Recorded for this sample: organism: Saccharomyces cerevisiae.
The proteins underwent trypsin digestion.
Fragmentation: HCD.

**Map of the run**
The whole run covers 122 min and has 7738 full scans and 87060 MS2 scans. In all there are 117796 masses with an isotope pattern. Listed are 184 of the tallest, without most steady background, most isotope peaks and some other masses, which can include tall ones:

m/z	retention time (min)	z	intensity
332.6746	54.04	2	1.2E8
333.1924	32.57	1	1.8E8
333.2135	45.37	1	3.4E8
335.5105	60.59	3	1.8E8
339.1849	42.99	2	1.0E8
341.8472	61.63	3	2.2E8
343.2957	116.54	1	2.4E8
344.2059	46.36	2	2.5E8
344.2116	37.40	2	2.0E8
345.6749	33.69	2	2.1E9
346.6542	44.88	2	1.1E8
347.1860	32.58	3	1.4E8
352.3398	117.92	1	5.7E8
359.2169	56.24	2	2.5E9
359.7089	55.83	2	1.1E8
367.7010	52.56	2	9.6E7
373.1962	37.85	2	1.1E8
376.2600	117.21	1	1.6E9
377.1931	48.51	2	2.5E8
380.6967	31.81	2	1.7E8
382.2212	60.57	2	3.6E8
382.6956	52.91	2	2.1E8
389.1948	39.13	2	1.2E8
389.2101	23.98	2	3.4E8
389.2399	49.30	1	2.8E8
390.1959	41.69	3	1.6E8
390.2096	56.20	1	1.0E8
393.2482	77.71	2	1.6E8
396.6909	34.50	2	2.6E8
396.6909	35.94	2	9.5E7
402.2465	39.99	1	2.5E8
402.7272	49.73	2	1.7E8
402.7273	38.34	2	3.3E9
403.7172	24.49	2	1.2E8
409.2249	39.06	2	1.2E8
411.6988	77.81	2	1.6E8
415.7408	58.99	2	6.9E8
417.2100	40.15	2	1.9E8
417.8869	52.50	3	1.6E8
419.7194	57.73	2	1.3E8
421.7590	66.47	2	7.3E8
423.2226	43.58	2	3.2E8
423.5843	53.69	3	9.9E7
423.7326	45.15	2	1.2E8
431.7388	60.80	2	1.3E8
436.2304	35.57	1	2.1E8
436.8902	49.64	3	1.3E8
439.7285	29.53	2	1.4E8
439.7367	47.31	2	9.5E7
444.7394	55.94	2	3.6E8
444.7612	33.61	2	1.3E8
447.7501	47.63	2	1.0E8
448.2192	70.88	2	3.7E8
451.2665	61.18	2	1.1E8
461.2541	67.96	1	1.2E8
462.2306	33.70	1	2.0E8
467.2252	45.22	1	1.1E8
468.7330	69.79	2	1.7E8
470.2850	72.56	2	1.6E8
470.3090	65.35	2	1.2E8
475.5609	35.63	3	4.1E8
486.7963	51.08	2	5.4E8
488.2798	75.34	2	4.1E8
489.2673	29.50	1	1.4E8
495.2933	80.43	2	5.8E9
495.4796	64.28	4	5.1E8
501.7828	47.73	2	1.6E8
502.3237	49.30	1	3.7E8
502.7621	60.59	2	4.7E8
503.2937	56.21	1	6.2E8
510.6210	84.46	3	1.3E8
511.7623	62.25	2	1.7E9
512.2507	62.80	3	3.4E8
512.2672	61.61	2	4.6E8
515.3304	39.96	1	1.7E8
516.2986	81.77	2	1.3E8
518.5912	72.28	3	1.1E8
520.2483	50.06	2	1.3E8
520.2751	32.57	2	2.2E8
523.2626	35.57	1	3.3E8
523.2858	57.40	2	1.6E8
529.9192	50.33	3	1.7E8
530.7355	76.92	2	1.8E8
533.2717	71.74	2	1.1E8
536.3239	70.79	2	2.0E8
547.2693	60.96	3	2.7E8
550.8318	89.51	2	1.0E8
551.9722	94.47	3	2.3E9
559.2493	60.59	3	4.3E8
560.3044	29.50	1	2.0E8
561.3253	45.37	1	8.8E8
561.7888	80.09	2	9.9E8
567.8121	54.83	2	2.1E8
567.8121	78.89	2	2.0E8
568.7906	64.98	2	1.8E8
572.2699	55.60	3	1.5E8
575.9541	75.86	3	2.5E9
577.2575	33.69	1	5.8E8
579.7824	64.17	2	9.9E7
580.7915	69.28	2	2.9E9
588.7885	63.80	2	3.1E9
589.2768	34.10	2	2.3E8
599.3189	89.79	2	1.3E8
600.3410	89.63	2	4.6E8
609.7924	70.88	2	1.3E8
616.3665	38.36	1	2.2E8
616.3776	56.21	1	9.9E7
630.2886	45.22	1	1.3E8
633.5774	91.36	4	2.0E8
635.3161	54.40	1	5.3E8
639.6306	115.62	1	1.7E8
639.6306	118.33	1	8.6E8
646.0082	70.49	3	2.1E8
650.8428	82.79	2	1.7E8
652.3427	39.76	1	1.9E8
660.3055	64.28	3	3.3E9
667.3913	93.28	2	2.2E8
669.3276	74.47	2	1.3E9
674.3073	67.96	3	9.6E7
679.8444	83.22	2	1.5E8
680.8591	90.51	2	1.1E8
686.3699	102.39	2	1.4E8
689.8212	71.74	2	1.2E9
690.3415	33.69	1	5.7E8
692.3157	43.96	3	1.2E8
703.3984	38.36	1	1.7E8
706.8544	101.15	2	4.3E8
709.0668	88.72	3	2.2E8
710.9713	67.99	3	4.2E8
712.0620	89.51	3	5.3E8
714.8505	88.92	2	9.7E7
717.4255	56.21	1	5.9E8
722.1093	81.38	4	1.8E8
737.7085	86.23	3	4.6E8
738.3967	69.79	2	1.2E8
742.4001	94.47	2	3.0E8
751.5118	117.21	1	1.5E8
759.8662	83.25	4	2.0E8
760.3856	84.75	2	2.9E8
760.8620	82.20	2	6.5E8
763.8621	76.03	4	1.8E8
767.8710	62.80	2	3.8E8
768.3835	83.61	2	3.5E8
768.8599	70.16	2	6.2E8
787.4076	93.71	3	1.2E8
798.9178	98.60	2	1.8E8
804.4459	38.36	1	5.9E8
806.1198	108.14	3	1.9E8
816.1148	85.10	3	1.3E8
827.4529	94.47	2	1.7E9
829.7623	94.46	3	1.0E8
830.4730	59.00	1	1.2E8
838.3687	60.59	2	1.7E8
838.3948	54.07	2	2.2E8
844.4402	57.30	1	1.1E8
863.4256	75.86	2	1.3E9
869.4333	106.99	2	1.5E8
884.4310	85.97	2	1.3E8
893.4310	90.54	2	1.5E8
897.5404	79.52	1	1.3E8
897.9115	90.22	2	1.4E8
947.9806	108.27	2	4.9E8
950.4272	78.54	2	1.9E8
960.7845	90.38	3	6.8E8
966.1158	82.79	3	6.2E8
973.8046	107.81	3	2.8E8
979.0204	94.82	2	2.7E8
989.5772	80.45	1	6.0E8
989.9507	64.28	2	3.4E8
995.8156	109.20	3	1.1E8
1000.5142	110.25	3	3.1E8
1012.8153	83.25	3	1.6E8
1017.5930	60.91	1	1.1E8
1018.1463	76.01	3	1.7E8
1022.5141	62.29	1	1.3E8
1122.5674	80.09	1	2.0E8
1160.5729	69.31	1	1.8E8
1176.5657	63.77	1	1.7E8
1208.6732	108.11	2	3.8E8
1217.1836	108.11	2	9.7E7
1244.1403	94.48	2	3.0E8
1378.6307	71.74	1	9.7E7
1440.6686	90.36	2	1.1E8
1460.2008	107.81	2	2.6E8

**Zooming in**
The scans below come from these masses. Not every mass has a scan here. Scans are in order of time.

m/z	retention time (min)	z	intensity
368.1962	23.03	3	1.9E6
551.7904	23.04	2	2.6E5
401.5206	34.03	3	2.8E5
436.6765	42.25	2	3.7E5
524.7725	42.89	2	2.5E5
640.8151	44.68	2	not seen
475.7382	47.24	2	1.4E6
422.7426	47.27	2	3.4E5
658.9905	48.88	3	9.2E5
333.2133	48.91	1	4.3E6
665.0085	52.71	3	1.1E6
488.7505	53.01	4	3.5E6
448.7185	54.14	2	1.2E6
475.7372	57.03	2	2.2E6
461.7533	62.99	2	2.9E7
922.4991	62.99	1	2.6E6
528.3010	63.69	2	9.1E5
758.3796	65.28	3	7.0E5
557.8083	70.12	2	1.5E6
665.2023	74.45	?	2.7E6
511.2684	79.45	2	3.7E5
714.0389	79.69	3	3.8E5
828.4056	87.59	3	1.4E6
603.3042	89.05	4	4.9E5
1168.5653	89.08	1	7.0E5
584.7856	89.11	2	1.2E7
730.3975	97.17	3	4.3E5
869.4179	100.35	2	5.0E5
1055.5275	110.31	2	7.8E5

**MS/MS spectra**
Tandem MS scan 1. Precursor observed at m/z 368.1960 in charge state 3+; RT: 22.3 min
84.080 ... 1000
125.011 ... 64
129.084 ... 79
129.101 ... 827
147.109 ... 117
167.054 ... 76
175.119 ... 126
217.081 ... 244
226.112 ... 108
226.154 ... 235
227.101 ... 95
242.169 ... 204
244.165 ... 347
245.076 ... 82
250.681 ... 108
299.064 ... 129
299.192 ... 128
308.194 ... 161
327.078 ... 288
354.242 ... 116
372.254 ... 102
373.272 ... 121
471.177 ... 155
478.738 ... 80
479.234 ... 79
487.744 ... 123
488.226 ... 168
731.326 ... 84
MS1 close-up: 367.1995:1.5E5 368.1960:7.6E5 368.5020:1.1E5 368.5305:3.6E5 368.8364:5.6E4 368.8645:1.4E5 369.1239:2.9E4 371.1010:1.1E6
Peaks accounted for:
m/z 244.165: y_2 +PK
m/z 372.254: y_3 +K
m/z 250.681: y_4 2+ +K
m/z 308.194: y_5 2+ +D
m/z 487.744: y_8 2+ +DED
m/z 731.326: b_6
m/z 478.738: b_8 2+ +KP
m/z 129.101: y_1-H2O
m/z 226.154: y_2-H2O
m/z 242.169: y_4-NH3 2+
m/z 299.192: y_5-H2O 2+
m/z 479.234: y_8-NH3 2+
m/z 227.101: b_2-NH3
m/z 471.177: b_4-NH3
m/z 84.080: Imm-K-NH3
Likeliest peptide: KDEDDKKPK (confidence 0.99)

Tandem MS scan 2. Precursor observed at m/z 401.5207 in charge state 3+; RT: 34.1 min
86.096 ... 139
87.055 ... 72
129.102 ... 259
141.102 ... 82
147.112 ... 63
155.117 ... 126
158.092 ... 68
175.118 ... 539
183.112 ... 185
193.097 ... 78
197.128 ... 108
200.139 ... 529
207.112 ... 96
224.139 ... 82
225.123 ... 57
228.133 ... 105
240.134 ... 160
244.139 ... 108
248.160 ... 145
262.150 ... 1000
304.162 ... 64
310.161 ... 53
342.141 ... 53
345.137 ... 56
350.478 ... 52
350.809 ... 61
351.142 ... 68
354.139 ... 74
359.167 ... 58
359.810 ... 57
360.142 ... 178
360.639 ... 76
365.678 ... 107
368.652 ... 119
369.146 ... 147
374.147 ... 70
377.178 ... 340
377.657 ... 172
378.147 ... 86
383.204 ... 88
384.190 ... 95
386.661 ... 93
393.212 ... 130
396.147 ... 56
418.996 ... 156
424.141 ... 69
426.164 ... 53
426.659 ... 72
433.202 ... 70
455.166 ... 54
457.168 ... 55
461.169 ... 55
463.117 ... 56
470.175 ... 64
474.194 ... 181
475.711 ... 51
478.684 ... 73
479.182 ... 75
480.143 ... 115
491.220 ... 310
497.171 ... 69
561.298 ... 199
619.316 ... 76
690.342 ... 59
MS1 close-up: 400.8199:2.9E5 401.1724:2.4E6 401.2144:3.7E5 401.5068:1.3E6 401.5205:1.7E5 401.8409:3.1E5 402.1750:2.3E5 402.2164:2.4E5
Peaks accounted for: no assignments
Likeliest peptide: unknown

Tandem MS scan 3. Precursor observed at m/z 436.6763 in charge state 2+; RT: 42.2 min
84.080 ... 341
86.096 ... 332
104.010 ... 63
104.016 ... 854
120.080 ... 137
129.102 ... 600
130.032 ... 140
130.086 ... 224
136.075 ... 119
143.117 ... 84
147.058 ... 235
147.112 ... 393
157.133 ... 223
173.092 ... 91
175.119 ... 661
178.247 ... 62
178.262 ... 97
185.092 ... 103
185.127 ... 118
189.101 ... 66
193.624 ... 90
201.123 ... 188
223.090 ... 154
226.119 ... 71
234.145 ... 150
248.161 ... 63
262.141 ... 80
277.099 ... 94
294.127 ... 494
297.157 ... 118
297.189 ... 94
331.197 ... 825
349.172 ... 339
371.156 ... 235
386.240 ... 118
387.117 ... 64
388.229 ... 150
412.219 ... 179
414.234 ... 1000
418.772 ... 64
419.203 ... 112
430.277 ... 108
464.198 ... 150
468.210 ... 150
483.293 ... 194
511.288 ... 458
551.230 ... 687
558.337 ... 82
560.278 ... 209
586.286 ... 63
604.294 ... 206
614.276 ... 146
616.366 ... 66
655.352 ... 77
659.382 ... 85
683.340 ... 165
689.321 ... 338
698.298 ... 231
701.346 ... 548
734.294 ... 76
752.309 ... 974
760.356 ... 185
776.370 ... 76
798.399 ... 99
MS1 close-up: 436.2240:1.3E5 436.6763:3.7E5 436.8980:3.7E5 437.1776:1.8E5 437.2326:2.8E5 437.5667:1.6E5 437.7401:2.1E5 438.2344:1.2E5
Peaks accounted for:
m/z 147.112: y_1 +K
m/z 262.141: y_2 +D
m/z 349.172: y_3 +S
m/z 464.198: y_4 +D
m/z 551.230: y_5 +S
m/z 698.298: y_6 +F
m/z 129.102: y_1-H2O
m/z 130.086: y_1-NH3
m/z 147.058: a_1
m/z 294.127: a_2
m/z 84.080: Imm-K-NH3
m/z 120.080: Imm-F
Likeliest peptide: C[+71.0371]FSDSDK (confidence 0.90)
Probably mixed in: KADVPPPSADPSK/3 at m/z 436.90, with y_2 234.145, y_3 331.197, b_4 414.234, b_5 511.288, y_6 604.294, y_7 701.346, y_8 798.399

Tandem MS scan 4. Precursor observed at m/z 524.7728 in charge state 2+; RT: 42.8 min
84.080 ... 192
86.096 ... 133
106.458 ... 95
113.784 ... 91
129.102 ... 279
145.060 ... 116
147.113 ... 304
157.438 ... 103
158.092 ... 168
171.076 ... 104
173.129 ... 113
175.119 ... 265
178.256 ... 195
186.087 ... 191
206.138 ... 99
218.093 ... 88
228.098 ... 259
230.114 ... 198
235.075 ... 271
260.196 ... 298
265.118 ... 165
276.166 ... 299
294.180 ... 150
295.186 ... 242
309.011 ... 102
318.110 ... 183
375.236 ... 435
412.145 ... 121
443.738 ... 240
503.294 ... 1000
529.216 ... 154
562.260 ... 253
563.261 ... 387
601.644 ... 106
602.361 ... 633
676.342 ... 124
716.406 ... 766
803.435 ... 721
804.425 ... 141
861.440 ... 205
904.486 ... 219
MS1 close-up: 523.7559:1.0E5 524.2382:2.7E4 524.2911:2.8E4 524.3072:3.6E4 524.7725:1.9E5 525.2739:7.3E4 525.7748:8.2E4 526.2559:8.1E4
Peaks accounted for:
m/z 175.119: y_1 +R
m/z 276.166: y_2 +T
m/z 375.236: y_3 +V
m/z 503.294: y_4 +Q
m/z 602.361: y_5 +V
m/z 716.406: y_6 +N
m/z 803.435: y_7 +S
m/z 904.486: y_8 +T
m/z 145.060: b_2 +GS
m/z 158.092: y_1-NH3
m/z 443.738: y_8-H2O 2+
m/z 228.098: b_3-H2O
Likeliest peptide: GSTSNVQVTR (confidence 0.99)

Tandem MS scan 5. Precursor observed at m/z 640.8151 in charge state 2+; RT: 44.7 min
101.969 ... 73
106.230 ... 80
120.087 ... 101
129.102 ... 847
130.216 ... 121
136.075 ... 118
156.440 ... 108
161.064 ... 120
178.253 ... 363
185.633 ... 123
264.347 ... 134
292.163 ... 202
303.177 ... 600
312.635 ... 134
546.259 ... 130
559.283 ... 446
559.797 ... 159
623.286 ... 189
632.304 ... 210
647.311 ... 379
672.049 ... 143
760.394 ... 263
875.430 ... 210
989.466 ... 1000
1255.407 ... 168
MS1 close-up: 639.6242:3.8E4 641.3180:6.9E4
Peaks accounted for:
m/z 303.177: y_2 +QR
m/z 546.259: y_4 +QD
m/z 647.311: y_5 +T
m/z 760.394: y_6 +I
m/z 875.430: y_7 +D
m/z 989.466: y_8 +N
m/z 559.283: y_9 2+ +K
m/z 292.163: b_2 +YK
m/z 632.304: p-NH3 2+
m/z 136.075: Imm-Y
Likeliest peptide: YKNDITQDQR (confidence 0.99)

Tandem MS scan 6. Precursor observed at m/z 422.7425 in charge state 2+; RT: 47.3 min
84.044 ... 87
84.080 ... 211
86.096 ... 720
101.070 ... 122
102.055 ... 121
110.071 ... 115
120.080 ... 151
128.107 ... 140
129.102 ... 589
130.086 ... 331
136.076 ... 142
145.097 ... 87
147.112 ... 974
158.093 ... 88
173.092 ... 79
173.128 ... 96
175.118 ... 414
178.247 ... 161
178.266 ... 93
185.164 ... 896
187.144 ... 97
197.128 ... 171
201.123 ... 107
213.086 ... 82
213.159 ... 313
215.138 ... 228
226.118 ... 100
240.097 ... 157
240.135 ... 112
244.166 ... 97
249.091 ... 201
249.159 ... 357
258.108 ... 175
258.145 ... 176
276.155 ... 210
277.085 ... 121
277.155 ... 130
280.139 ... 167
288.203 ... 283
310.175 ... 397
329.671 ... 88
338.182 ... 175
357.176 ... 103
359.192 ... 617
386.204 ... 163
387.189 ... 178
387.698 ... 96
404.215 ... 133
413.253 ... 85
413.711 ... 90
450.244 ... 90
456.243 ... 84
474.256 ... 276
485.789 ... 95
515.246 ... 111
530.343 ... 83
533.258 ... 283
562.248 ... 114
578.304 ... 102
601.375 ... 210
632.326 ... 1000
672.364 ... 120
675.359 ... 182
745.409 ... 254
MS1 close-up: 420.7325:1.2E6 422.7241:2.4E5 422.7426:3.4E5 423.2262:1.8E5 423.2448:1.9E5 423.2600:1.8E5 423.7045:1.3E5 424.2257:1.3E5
Peaks accounted for:
m/z 147.112: y_1 +K
m/z 276.155: y_2 +E
m/z 404.215: y_3 +Q
m/z 533.258: y_4 +E
m/z 632.326: y_5 +V
m/z 745.409: y_6 +L
m/z 213.159: b_2 +VL
m/z 129.102: y_1-H2O
m/z 130.086: y_1-NH3
m/z 258.145: y_2-H2O
m/z 386.204: y_3-H2O
m/z 387.189: y_3-NH3
m/z 515.246: y_4-H2O
m/z 185.164: a_2
m/z 240.097: internal EQ-H2O
m/z 258.108: internal EQ
m/z 357.176: internal VEQ
m/z 84.044: Imm-E-H2O
m/z 84.080: Imm-K-NH3
m/z 86.096: Imm-L/I
m/z 101.070: Imm-Q
m/z 102.055: Imm-E
Likeliest peptide: VLVEQEK (confidence 0.99)

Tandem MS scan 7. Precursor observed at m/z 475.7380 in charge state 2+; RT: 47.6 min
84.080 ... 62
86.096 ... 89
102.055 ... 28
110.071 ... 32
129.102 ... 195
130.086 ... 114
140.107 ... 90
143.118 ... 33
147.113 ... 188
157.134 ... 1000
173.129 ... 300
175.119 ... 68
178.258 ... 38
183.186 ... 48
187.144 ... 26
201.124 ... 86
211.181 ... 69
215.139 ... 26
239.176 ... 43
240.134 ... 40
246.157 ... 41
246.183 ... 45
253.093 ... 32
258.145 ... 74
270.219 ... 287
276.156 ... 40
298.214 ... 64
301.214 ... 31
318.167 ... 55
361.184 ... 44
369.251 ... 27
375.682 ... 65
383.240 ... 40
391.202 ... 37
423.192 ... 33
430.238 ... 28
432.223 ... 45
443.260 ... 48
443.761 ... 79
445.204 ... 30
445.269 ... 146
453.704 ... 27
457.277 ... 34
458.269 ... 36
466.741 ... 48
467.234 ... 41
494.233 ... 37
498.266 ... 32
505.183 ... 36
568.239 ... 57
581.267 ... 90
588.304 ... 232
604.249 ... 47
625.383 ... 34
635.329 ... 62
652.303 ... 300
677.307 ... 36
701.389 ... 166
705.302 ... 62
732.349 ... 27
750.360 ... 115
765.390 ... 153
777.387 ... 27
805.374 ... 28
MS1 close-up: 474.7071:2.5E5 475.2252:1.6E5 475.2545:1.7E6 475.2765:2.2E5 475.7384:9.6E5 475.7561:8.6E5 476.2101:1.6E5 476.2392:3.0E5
Peaks accounted for:
m/z 147.113: y_1 +K
m/z 246.183: y_2 +V
m/z 383.240: y_3 +H
m/z 498.266: y_4 +D
m/z 635.329: y_5 +H
m/z 318.167: y_5 2+
m/z 750.360: y_6 +D
m/z 375.682: y_6 2+
m/z 432.223: y_7 2+ +L
m/z 201.124: b_2 +SL
m/z 568.239: b_5 +DHD
m/z 705.302: b_6 +H
m/z 129.102: y_1-H2O
m/z 130.086: y_1-NH3
m/z 732.349: y_6-H2O
m/z 173.129: a_2
m/z 677.307: a_6
m/z 466.741: p-H2O 2+
m/z 467.234: p-NH3 2+
m/z 505.183: internal DHDH
m/z 84.080: Imm-K-NH3
m/z 86.096: Imm-L/I
m/z 110.071: Imm-H
Likeliest peptide: SLDHDHVK (confidence 0.99)

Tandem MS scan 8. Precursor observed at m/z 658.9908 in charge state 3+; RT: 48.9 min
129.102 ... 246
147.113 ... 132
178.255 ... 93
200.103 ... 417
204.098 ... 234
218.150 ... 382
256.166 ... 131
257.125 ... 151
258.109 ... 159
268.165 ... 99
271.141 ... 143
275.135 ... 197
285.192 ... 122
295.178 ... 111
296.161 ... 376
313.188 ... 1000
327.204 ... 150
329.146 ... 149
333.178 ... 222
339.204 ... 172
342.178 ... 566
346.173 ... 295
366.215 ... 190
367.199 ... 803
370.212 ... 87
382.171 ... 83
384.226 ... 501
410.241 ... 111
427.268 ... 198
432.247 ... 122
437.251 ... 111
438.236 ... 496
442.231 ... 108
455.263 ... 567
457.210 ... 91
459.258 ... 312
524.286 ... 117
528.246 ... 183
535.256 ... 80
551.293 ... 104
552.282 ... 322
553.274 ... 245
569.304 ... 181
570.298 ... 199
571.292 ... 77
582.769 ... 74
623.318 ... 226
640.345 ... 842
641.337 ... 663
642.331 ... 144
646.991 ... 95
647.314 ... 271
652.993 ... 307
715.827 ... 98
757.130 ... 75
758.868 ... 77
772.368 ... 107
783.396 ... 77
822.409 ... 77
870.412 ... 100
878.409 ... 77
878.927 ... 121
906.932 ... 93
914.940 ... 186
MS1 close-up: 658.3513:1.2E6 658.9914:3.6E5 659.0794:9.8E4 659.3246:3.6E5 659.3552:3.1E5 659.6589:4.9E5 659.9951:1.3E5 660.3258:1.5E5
Peaks accounted for:
m/z 147.113: y_1 +K
m/z 218.150: y_2 +A
m/z 333.178: y_3 +D
m/z 432.247: y_4 +V
m/z 553.274: y_9 2+
m/z 715.827: b_11 2+
m/z 772.368: b_12 2+ +I
m/z 914.940: b_15 2+ +VDA
m/z 129.102: y_1-H2O
m/z 870.412: b_14-H2O 2+
m/z 652.993: p-H2O 3+
Likeliest peptide: KQEQDQIRNEHIVDAK and an aluminium ion in place of three protons (+23.958 Da), position not fixed by the fragments (confidence 0.40)

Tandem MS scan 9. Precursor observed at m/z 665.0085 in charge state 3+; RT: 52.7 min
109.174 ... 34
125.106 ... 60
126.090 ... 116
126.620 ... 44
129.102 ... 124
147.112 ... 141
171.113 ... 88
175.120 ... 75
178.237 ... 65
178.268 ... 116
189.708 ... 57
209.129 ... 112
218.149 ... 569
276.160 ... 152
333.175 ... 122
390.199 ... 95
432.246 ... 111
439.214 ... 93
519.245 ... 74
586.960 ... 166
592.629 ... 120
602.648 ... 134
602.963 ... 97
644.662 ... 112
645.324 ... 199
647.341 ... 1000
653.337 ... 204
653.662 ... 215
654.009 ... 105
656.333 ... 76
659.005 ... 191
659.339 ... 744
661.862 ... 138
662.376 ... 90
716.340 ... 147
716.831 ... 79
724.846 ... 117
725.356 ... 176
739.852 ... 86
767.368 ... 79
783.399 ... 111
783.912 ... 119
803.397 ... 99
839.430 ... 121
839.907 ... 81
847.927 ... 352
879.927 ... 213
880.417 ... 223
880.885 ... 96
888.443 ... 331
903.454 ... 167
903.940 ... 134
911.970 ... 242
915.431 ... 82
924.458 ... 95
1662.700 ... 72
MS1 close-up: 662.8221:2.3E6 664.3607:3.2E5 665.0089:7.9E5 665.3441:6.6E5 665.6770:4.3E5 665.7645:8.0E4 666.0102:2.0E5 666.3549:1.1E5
Peaks accounted for:
m/z 147.112: y_1 +K
m/z 218.149: y_2 +A
m/z 333.175: y_3 +D
m/z 432.246: y_4 +V
m/z 661.862: y_11 2+
m/z 783.399: y_13 2+ +QD
m/z 847.927: y_14 2+ +E
m/z 911.970: y_15 2+ +Q
m/z 171.113: b_1 +[+42.0106]-K
m/z 724.846: b_11 2+
m/z 888.443: b_14 2+ +IVD
m/z 129.102: y_1-H2O
m/z 653.337: y_11-NH3 2+
m/z 839.430: y_14-NH3 2+
m/z 903.454: y_15-NH3 2+
m/z 716.340: b_11-NH3 2+
m/z 879.927: b_14-NH3 2+
m/z 915.431: b_15-NH3 2+
m/z 659.005: p-H2O 3+
m/z 659.339: p-NH3 3+
Likeliest peptide: [+42.0106]-KQEQDQIRNEHIVDAK (confidence 0.55); or K[+42.0106]QEQDQIRNEHIVDAK (confidence 0.35)
The peaks do not settle the modification site.

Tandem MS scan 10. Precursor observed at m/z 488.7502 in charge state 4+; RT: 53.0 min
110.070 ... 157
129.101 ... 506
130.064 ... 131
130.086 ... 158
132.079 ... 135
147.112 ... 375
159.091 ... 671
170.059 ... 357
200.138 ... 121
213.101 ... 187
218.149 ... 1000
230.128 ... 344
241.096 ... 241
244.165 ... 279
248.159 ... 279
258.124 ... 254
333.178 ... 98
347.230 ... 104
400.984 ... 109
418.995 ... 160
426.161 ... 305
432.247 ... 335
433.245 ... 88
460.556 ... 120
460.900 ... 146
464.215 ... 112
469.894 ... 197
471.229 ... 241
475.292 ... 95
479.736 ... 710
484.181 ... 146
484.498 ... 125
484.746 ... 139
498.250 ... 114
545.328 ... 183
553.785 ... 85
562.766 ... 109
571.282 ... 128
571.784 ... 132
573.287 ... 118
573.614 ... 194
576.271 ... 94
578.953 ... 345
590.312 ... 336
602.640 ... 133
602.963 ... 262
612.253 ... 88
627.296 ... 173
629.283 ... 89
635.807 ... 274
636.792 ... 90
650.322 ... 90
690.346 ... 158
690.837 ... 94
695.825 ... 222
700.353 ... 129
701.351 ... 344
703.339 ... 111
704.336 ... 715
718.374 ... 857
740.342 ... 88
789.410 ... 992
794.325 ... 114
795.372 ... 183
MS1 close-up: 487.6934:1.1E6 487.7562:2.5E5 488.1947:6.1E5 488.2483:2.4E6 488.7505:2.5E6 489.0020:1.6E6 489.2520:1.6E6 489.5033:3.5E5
Peaks accounted for:
m/z 147.112: y_1 +K
m/z 218.149: y_2 +A
m/z 333.178: y_3 +D
m/z 432.247: y_4 +V
m/z 545.328: y_5 +I
m/z 629.283: b_5
m/z 571.282: b_9 2+
m/z 635.807: b_10 2+ +E
m/z 704.336: b_11 2+ +H
m/z 469.894: b_11 3+
m/z 578.953: b_14 3+ +IVD
m/z 602.640: b_15 3+ +A
m/z 129.101: y_1-H2O
m/z 130.086: y_1-NH3
m/z 200.138: y_2-H2O
m/z 612.253: b_5-NH3
m/z 562.766: b_9-NH3 2+
m/z 627.296: b_10-NH3 2+
m/z 695.825: b_11-NH3 2+
m/z 484.498: p-NH3 4+
m/z 110.070: Imm-H
m/z 484.746: p-NH3 4+ M+1
m/z 571.784: b_9 2+ M+1
Likeliest peptide: KQEQDQIRN[+0.9840]EHIVDAK (confidence 0.80); or KQEQDQ[+0.9840]IRNEHIVDAK (confidence 0.10)
The peaks do not settle the modification site.

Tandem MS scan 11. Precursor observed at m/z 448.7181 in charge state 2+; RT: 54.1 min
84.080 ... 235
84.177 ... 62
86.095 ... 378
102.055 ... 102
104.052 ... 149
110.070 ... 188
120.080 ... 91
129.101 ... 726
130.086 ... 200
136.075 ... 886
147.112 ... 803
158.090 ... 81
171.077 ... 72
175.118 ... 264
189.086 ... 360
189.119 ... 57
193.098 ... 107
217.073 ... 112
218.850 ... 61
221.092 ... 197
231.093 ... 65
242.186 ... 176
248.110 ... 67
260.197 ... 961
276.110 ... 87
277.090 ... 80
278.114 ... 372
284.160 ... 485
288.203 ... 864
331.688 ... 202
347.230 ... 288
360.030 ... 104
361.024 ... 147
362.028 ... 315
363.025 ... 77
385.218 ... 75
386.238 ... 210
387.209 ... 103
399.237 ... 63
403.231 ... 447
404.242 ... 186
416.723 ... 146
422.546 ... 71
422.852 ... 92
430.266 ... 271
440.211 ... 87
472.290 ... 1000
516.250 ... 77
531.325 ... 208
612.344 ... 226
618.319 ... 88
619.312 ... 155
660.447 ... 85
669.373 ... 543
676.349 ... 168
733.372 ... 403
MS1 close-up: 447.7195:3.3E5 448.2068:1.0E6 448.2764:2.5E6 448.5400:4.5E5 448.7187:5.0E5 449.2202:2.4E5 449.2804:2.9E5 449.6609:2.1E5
Peaks accounted for:
m/z 175.118: y_1 +R
m/z 288.203: y_2 +L
m/z 472.290: y_4 +PS
m/z 619.312: y_5 +M[+15.9949]
m/z 676.349: y_6 +G
m/z 733.372: y_7 +G
m/z 221.092: b_2 +YG
m/z 278.114: b_3 +G
m/z 158.090: y_1-NH3
m/z 612.344: y_6-CH4SO
m/z 193.098: a_2
m/z 440.211: p-NH3 2+
m/z 86.095: Imm-L/I
m/z 104.052: Imm-M
m/z 136.075: Imm-Y
Likeliest peptide: YGGM[+15.9949]PSLR (confidence 0.99)

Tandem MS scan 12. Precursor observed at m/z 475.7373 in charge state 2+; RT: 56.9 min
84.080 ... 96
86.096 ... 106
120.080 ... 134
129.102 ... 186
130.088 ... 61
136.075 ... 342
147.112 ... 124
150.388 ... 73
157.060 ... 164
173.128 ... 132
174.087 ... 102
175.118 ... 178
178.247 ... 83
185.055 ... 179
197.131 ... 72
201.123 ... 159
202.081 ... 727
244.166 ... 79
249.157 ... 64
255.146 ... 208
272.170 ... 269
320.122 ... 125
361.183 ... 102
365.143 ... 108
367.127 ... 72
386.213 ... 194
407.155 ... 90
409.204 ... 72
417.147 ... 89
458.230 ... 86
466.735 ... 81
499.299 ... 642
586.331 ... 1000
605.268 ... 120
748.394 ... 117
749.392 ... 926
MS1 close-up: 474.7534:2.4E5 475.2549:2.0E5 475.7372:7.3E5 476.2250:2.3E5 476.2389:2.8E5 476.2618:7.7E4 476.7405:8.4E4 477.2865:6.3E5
Peaks accounted for:
m/z 175.118: y_1 +R
m/z 272.170: y_2 +P
m/z 386.213: y_3 +N
m/z 499.299: y_4 +L
m/z 586.331: y_5 +S
m/z 749.392: y_6 +Y
m/z 202.081: b_2 +SN
m/z 365.143: b_3 +Y
m/z 255.146: y_2-NH3
m/z 185.055: b_2-NH3
m/z 174.087: a_2
m/z 466.735: p-H2O 2+
m/z 173.128: internal SL-CO
m/z 201.123: internal SL
m/z 86.096: Imm-L/I
m/z 136.075: Imm-Y
Likeliest peptide: SNYSLNPR (confidence 0.99)

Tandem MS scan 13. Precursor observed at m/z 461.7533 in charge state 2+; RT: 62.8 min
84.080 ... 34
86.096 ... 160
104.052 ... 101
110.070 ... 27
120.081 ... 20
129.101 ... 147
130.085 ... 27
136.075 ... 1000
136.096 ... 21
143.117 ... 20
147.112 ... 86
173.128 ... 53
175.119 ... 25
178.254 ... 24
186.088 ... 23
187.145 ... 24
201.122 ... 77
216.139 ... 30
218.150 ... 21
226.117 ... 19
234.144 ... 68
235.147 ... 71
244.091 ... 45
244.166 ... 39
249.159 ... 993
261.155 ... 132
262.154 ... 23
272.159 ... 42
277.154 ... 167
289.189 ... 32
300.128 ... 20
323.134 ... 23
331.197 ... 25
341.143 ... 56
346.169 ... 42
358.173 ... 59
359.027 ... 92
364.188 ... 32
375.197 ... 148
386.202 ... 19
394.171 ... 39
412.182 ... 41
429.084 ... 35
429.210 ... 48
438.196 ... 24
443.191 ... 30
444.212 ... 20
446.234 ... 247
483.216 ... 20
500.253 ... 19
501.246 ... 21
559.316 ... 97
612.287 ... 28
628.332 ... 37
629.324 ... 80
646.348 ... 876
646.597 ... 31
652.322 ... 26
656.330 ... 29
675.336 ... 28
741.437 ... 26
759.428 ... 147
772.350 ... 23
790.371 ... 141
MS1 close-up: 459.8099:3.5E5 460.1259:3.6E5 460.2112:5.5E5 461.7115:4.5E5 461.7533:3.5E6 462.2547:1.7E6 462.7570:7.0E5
Peaks accounted for:
m/z 147.112: y_1 +K
m/z 261.155: y_2 +N
m/z 375.197: y_3 +N
m/z 446.234: y_4 +A
m/z 559.316: y_5 +L
m/z 646.348: y_6 +S
m/z 759.428: y_7 +L
m/z 277.154: b_2 +YL
m/z 364.188: b_3 +S
m/z 129.101: y_1-H2O
m/z 130.085: y_1-NH3
m/z 358.173: y_3-NH3
m/z 429.210: y_4-NH3
m/z 628.332: y_6-H2O
m/z 629.324: y_6-NH3
m/z 249.159: a_2
m/z 173.128: internal LS-CO
m/z 186.088: internal AN
m/z 201.122: internal LS
m/z 272.159: internal SLA
m/z 300.128: internal ANN
m/z 386.202: internal SLAN
m/z 84.080: Imm-K-NH3
m/z 86.096: Imm-L/I
m/z 136.075: Imm-Y
Likeliest peptide: YLSLANNK (confidence 0.99)

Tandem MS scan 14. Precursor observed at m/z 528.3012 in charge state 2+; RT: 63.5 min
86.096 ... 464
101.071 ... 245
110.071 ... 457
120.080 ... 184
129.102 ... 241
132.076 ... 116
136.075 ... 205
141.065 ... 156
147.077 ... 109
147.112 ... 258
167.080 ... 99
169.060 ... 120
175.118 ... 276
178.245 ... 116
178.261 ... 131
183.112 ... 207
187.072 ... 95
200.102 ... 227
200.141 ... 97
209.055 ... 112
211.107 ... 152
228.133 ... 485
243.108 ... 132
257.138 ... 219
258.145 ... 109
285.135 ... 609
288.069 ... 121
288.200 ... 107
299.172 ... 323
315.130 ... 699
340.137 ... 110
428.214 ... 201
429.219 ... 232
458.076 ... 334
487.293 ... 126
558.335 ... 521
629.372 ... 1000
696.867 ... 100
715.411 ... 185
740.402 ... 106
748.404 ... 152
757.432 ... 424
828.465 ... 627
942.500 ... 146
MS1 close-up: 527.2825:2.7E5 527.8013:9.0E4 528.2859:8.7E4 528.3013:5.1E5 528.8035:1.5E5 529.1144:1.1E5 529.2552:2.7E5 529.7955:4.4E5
Peaks accounted for:
m/z 175.118: y_1 +R
m/z 487.293: y_4 +LQA
m/z 558.335: y_5 +A
m/z 629.372: y_6 +A
m/z 757.432: y_7 +Q
m/z 828.465: y_8 +A
m/z 942.500: y_9 +N
m/z 228.133: b_2 +LN
m/z 299.172: b_3 +A
m/z 740.402: y_7-NH3
m/z 211.107: b_2-NH3
m/z 200.141: a_2
m/z 200.102: internal AQ
m/z 86.096: Imm-L/I
m/z 101.071: Imm-Q
Likeliest peptide: LNAQAALQAR (confidence 0.99)

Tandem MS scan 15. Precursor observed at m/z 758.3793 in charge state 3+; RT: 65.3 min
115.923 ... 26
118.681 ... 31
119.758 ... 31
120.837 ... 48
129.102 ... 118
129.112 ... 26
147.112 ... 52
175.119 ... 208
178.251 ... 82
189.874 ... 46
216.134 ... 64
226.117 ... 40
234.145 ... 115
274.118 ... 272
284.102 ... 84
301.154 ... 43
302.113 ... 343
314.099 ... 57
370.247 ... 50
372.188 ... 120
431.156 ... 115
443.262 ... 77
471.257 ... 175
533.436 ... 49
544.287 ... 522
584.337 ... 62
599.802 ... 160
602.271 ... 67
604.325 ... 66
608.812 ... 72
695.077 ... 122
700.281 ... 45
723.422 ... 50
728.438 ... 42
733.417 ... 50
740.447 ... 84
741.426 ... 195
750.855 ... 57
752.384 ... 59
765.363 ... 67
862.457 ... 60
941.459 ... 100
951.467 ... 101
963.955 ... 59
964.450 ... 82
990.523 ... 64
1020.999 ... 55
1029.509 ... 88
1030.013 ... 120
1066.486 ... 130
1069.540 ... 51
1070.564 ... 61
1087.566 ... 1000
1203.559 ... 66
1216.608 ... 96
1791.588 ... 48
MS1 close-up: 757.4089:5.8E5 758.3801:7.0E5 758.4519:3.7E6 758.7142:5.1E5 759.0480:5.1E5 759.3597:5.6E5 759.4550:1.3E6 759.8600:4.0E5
Peaks accounted for:
m/z 147.112: y_1 +K
m/z 234.145: y_2 +S
m/z 765.363: y_7
m/z 951.467: y_9 +SV
m/z 1066.486: y_10 +D
m/z 1203.559: y_11 +H
m/z 602.271: y_11 2+
m/z 1029.509: y_19 2+
m/z 216.134: b_2 +SK
m/z 1070.564: b_10
m/z 604.325: b_11 2+ +H
m/z 963.955: b_18 2+
m/z 129.102: y_1-H2O
m/z 1020.999: y_19-NH3 2+
m/z 752.384: p-H2O 3+
m/z 964.450: b_18 2+ M+1
m/z 1030.013: y_19 2+ M+1
Likeliest peptide: SKDGDKVNLLHDSVTSDDISK (confidence 0.90)

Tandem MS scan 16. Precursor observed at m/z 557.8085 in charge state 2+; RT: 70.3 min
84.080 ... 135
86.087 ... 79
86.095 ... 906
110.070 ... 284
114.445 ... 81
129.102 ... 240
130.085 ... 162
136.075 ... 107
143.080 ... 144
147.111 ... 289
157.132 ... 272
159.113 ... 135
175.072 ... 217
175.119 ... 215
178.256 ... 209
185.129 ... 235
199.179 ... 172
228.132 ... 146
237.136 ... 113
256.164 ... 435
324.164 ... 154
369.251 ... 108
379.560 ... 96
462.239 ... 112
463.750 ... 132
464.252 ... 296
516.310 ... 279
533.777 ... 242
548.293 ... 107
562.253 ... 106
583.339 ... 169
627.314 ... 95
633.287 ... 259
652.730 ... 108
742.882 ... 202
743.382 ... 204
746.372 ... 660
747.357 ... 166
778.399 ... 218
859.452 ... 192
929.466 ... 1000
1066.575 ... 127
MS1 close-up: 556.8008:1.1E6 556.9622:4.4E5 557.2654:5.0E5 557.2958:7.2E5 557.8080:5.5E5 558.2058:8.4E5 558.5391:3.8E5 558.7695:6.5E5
Peaks accounted for:
m/z 147.111: y_1 +K
m/z 562.253: y_5
m/z 633.287: y_6 +A
m/z 746.372: y_7 +L
m/z 859.452: y_8 +I
m/z 143.080: b_2 +AA
m/z 256.164: b_3 +L
m/z 369.251: b_4 +I
m/z 129.102: y_1-H2O
m/z 130.085: y_1-NH3
m/z 84.080: Imm-K-NH3
m/z 86.095: Imm-L/I
Likeliest peptide: AALILADNDAK (confidence 0.99)

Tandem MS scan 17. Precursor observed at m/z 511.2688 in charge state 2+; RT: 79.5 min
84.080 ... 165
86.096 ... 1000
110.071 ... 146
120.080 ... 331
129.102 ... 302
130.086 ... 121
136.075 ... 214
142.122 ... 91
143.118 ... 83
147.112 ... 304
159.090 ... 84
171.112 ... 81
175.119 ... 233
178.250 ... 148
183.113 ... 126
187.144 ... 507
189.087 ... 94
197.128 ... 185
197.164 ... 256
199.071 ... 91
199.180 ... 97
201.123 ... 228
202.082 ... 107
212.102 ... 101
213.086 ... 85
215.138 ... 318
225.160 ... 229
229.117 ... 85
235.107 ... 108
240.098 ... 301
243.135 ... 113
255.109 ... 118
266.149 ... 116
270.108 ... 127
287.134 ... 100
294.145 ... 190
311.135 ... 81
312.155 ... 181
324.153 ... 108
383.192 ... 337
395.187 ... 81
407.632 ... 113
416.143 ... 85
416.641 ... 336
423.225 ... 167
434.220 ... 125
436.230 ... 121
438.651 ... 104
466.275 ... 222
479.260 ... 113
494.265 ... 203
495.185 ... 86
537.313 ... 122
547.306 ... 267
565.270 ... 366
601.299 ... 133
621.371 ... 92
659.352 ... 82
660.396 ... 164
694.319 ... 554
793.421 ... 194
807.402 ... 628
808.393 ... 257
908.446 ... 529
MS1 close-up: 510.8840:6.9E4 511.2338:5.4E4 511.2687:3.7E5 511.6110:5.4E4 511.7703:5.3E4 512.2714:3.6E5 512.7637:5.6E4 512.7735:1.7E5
Peaks accounted for:
m/z 175.119: y_1 +R
m/z 436.230: y_3 +FN
m/z 565.270: y_4 +E
m/z 694.319: y_5 +E
m/z 807.402: y_6 +L
m/z 908.446: y_7 +T
m/z 215.138: b_2 +LT
m/z 197.128: b_2-H2O
m/z 187.144: a_2
m/z 86.096: Imm-L/I
m/z 120.080: Imm-F
Likeliest peptide: LTLEEFNR (confidence 0.99)

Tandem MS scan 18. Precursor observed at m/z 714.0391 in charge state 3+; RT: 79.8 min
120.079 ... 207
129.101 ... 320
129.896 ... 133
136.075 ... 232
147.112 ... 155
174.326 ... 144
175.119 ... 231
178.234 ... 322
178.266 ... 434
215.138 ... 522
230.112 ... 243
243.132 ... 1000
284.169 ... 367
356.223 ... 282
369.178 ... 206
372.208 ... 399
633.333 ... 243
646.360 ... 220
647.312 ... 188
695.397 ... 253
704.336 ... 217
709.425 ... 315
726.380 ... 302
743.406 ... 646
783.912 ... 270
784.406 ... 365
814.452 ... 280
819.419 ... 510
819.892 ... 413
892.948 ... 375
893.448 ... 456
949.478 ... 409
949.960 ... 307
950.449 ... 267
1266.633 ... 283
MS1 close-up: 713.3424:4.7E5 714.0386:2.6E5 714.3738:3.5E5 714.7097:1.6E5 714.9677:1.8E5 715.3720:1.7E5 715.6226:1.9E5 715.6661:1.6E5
Peaks accounted for:
m/z 147.112: y_1 +K
m/z 284.169: y_2 +H
m/z 709.425: y_6
m/z 1266.633: y_11
m/z 726.380: y_13 2+ +GK
m/z 783.912: y_14 2+ +N[+0.9840]
m/z 819.419: y_15 2+ +A
m/z 892.948: y_16 2+ +F
m/z 949.478: y_17 2+ +L
m/z 243.132: b_2 +IE
m/z 356.223: b_3 +L
m/z 129.101: y_1-H2O
m/z 215.138: a_2
m/z 120.079: Imm-F
m/z 784.406: y_14 2+ M+1
m/z 893.448: y_16 2+ M+1
Likeliest peptide: IELFAN[+0.9840]GKDEANQALLQHK (confidence 0.95)

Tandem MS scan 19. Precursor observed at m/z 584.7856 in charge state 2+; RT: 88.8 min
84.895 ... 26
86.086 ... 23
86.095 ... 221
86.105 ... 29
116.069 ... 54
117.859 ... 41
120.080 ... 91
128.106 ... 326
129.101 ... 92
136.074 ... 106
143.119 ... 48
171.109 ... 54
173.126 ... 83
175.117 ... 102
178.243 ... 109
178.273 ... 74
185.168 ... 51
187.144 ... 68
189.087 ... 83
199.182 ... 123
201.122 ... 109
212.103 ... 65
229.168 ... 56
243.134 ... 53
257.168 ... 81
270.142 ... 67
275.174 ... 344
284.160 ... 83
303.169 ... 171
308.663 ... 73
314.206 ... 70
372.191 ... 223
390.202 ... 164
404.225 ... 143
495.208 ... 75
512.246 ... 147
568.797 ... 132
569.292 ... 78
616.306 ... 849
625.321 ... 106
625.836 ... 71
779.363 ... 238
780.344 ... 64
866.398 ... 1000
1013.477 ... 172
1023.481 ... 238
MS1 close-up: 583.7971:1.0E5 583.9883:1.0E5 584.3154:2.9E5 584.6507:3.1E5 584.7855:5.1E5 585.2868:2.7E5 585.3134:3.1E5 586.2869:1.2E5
Peaks accounted for:
m/z 175.117: y_1 +R
m/z 404.225: y_3 +TQ
m/z 616.306: y_5 +PD
m/z 779.363: y_6 +Y
m/z 1013.477: y_8 +FS
m/z 303.169: b_2 +[+42.0106]-LF
m/z 390.202: b_3 +S
m/z 866.398: b_7
m/z 372.191: b_3-H2O
m/z 128.106: a_1
m/z 275.174: a_2
m/z 86.095: Imm-L/I
m/z 120.080: Imm-F
m/z 136.074: Imm-Y
Likeliest peptide: [+42.0106]-LFSYPDTQR (confidence 0.85)

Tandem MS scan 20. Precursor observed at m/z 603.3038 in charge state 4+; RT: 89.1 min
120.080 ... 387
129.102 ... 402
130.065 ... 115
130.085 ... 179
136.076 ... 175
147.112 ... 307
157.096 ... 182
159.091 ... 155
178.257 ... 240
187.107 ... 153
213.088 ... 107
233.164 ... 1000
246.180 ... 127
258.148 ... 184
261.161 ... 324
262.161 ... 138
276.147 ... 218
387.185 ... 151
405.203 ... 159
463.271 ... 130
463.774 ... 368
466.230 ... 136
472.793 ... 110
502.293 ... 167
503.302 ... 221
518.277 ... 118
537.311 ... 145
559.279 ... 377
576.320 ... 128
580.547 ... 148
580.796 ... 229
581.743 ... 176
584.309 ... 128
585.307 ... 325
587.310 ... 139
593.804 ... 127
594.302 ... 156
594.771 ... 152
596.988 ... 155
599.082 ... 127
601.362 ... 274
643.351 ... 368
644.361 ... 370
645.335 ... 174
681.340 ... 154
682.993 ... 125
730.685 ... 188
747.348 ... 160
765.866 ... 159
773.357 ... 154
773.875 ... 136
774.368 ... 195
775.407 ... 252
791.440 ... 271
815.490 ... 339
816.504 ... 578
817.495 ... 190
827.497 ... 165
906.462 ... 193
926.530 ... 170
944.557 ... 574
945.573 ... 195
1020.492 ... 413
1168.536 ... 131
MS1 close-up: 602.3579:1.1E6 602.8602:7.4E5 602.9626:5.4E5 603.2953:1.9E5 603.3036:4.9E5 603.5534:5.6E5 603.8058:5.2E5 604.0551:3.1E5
Peaks accounted for: no assignments
Likeliest peptide: none found

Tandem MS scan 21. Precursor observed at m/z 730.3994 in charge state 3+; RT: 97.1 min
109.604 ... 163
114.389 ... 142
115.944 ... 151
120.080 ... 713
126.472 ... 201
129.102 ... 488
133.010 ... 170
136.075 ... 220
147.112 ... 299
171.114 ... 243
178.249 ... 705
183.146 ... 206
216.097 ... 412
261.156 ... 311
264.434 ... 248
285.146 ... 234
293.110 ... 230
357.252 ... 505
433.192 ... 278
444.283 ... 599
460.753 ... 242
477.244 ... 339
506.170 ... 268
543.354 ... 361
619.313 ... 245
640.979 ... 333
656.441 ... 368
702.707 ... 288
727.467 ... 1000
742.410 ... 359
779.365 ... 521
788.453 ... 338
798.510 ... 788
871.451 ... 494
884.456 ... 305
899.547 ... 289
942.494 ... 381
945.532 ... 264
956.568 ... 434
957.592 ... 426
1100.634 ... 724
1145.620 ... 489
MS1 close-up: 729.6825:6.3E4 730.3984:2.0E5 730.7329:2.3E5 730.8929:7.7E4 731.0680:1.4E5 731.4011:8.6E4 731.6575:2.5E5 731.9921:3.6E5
Peaks accounted for:
m/z 147.112: y_1 +K
m/z 357.252: y_3 +PI
m/z 444.283: y_4 +S
m/z 543.354: y_5 +V
m/z 656.441: y_6 +I
m/z 727.467: y_7 +A
m/z 798.510: y_8 +A
m/z 899.547: y_9 +T
m/z 956.568: y_10 +G
m/z 1100.634: y_12 +GS
m/z 742.410: b_7
m/z 871.451: b_8 +E
m/z 942.494: b_9 +A
m/z 129.102: y_1-H2O
m/z 120.080: Imm-F
Likeliest peptide: SKNGELLEAFGSGTAAIVSPIK (confidence 0.99)

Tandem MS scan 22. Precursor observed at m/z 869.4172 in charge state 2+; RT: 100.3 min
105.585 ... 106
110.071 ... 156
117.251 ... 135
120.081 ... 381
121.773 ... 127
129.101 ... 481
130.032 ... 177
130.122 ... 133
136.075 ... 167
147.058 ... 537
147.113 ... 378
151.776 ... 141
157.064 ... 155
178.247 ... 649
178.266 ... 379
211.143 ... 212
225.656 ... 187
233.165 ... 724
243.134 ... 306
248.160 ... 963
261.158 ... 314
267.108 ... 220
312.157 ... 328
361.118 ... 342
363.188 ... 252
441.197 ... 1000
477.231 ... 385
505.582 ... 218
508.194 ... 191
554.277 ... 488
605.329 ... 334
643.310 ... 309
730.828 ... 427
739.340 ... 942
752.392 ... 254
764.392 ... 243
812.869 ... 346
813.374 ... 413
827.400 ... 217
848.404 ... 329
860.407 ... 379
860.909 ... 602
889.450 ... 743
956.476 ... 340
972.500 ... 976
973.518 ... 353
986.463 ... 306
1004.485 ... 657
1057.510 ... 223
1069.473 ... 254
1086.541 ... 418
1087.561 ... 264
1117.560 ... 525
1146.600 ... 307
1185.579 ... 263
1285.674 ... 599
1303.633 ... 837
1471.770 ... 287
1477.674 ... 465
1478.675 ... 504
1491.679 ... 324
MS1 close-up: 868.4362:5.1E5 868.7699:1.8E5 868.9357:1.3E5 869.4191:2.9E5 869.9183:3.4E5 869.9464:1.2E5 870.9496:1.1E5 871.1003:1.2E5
Peaks accounted for:
m/z 147.113: y_1 +K
m/z 248.160: y_2 +T
m/z 363.188: y_3 +D
m/z 477.231: y_4 +N
m/z 605.329: y_5 +K
m/z 752.392: y_6 +F
m/z 889.450: y_7 +H
m/z 1004.485: y_8 +D
m/z 1117.560: y_9 +I
m/z 1303.633: y_11 +GE
m/z 1477.674: y_12 +C[+71.0371]
m/z 739.340: y_12 2+
m/z 812.869: y_13 2+ +F
m/z 261.158: b_2 +LF
m/z 129.101: y_1-H2O
m/z 986.463: y_8-H2O
m/z 643.310: y_11-H2O 2+
m/z 730.828: y_12-NH3 2+
m/z 233.165: a_2
m/z 860.407: p-H2O 2+
m/z 860.909: p-NH3 2+
m/z 243.134: internal EI
m/z 361.118: internal C[+71.0371]GE
m/z 110.071: Imm-H
m/z 120.081: Imm-F
m/z 813.374: y_13 2+ M+1
m/z 1478.675: y_12 M+1
Likeliest peptide: LFC[+71.0371]GEIDHFKNDTK (confidence 0.90)

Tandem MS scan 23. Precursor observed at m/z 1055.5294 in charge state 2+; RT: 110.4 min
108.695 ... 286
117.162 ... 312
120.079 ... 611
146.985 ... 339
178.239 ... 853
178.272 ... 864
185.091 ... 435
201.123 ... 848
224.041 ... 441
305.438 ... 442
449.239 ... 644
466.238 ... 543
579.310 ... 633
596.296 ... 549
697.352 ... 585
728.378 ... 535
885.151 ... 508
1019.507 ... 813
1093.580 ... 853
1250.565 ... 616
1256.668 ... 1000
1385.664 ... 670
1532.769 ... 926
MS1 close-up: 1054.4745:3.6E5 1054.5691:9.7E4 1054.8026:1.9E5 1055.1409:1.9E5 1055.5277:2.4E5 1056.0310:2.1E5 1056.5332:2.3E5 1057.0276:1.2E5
Peaks accounted for:
m/z 466.238: y_3 +YQR
m/z 1093.580: y_9
m/z 1256.668: y_10 +Y
m/z 1532.769: y_12 +FE
m/z 201.123: b_2 +TV
m/z 120.079: Imm-F
Likeliest peptide: TVTEFFEYSINSILYQR (confidence 0.90)

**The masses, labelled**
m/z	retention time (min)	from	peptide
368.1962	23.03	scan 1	KDEDDKKPK
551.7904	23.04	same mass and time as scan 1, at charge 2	KDEDDKKPK
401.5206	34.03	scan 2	unlabelled
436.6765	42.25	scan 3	C[+71.0371]FSDSDK
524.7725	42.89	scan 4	GSTSNVQVTR
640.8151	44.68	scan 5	YKNDITQDQR
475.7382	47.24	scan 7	SLDHDHVK
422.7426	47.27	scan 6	VLVEQEK
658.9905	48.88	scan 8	KQEQDQIRNEHIVDAK with an aluminium ion in place of three protons (+23.958 Da) (unlocalised) (only a guess)
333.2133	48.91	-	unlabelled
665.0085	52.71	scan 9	[+42.0106]-KQEQDQIRNEHIVDAK (site uncertain)
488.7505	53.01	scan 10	KQEQDQIRN[+0.9840]EHIVDAK (site uncertain)
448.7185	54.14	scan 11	YGGM[+15.9949]PSLR
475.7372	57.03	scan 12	SNYSLNPR
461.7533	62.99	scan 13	YLSLANNK
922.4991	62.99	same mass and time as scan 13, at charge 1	YLSLANNK
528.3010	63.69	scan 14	LNAQAALQAR
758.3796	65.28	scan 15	SKDGDKVNLLHDSVTSDDISK
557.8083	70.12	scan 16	AALILADNDAK
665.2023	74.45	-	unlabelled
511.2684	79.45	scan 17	LTLEEFNR
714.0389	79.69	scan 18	IELFAN[+0.9840]GKDEANQALLQHK
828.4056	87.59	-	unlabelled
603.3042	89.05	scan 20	unlabelled
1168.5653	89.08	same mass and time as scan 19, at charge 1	[+42.0106]-LFSYPDTQR
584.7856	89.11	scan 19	[+42.0106]-LFSYPDTQR
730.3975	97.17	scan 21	SKNGELLEAFGSGTAAIVSPIK
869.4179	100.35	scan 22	LFC[+71.0371]GEIDHFKNDTK
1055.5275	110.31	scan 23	TVTEFFEYSINSILYQR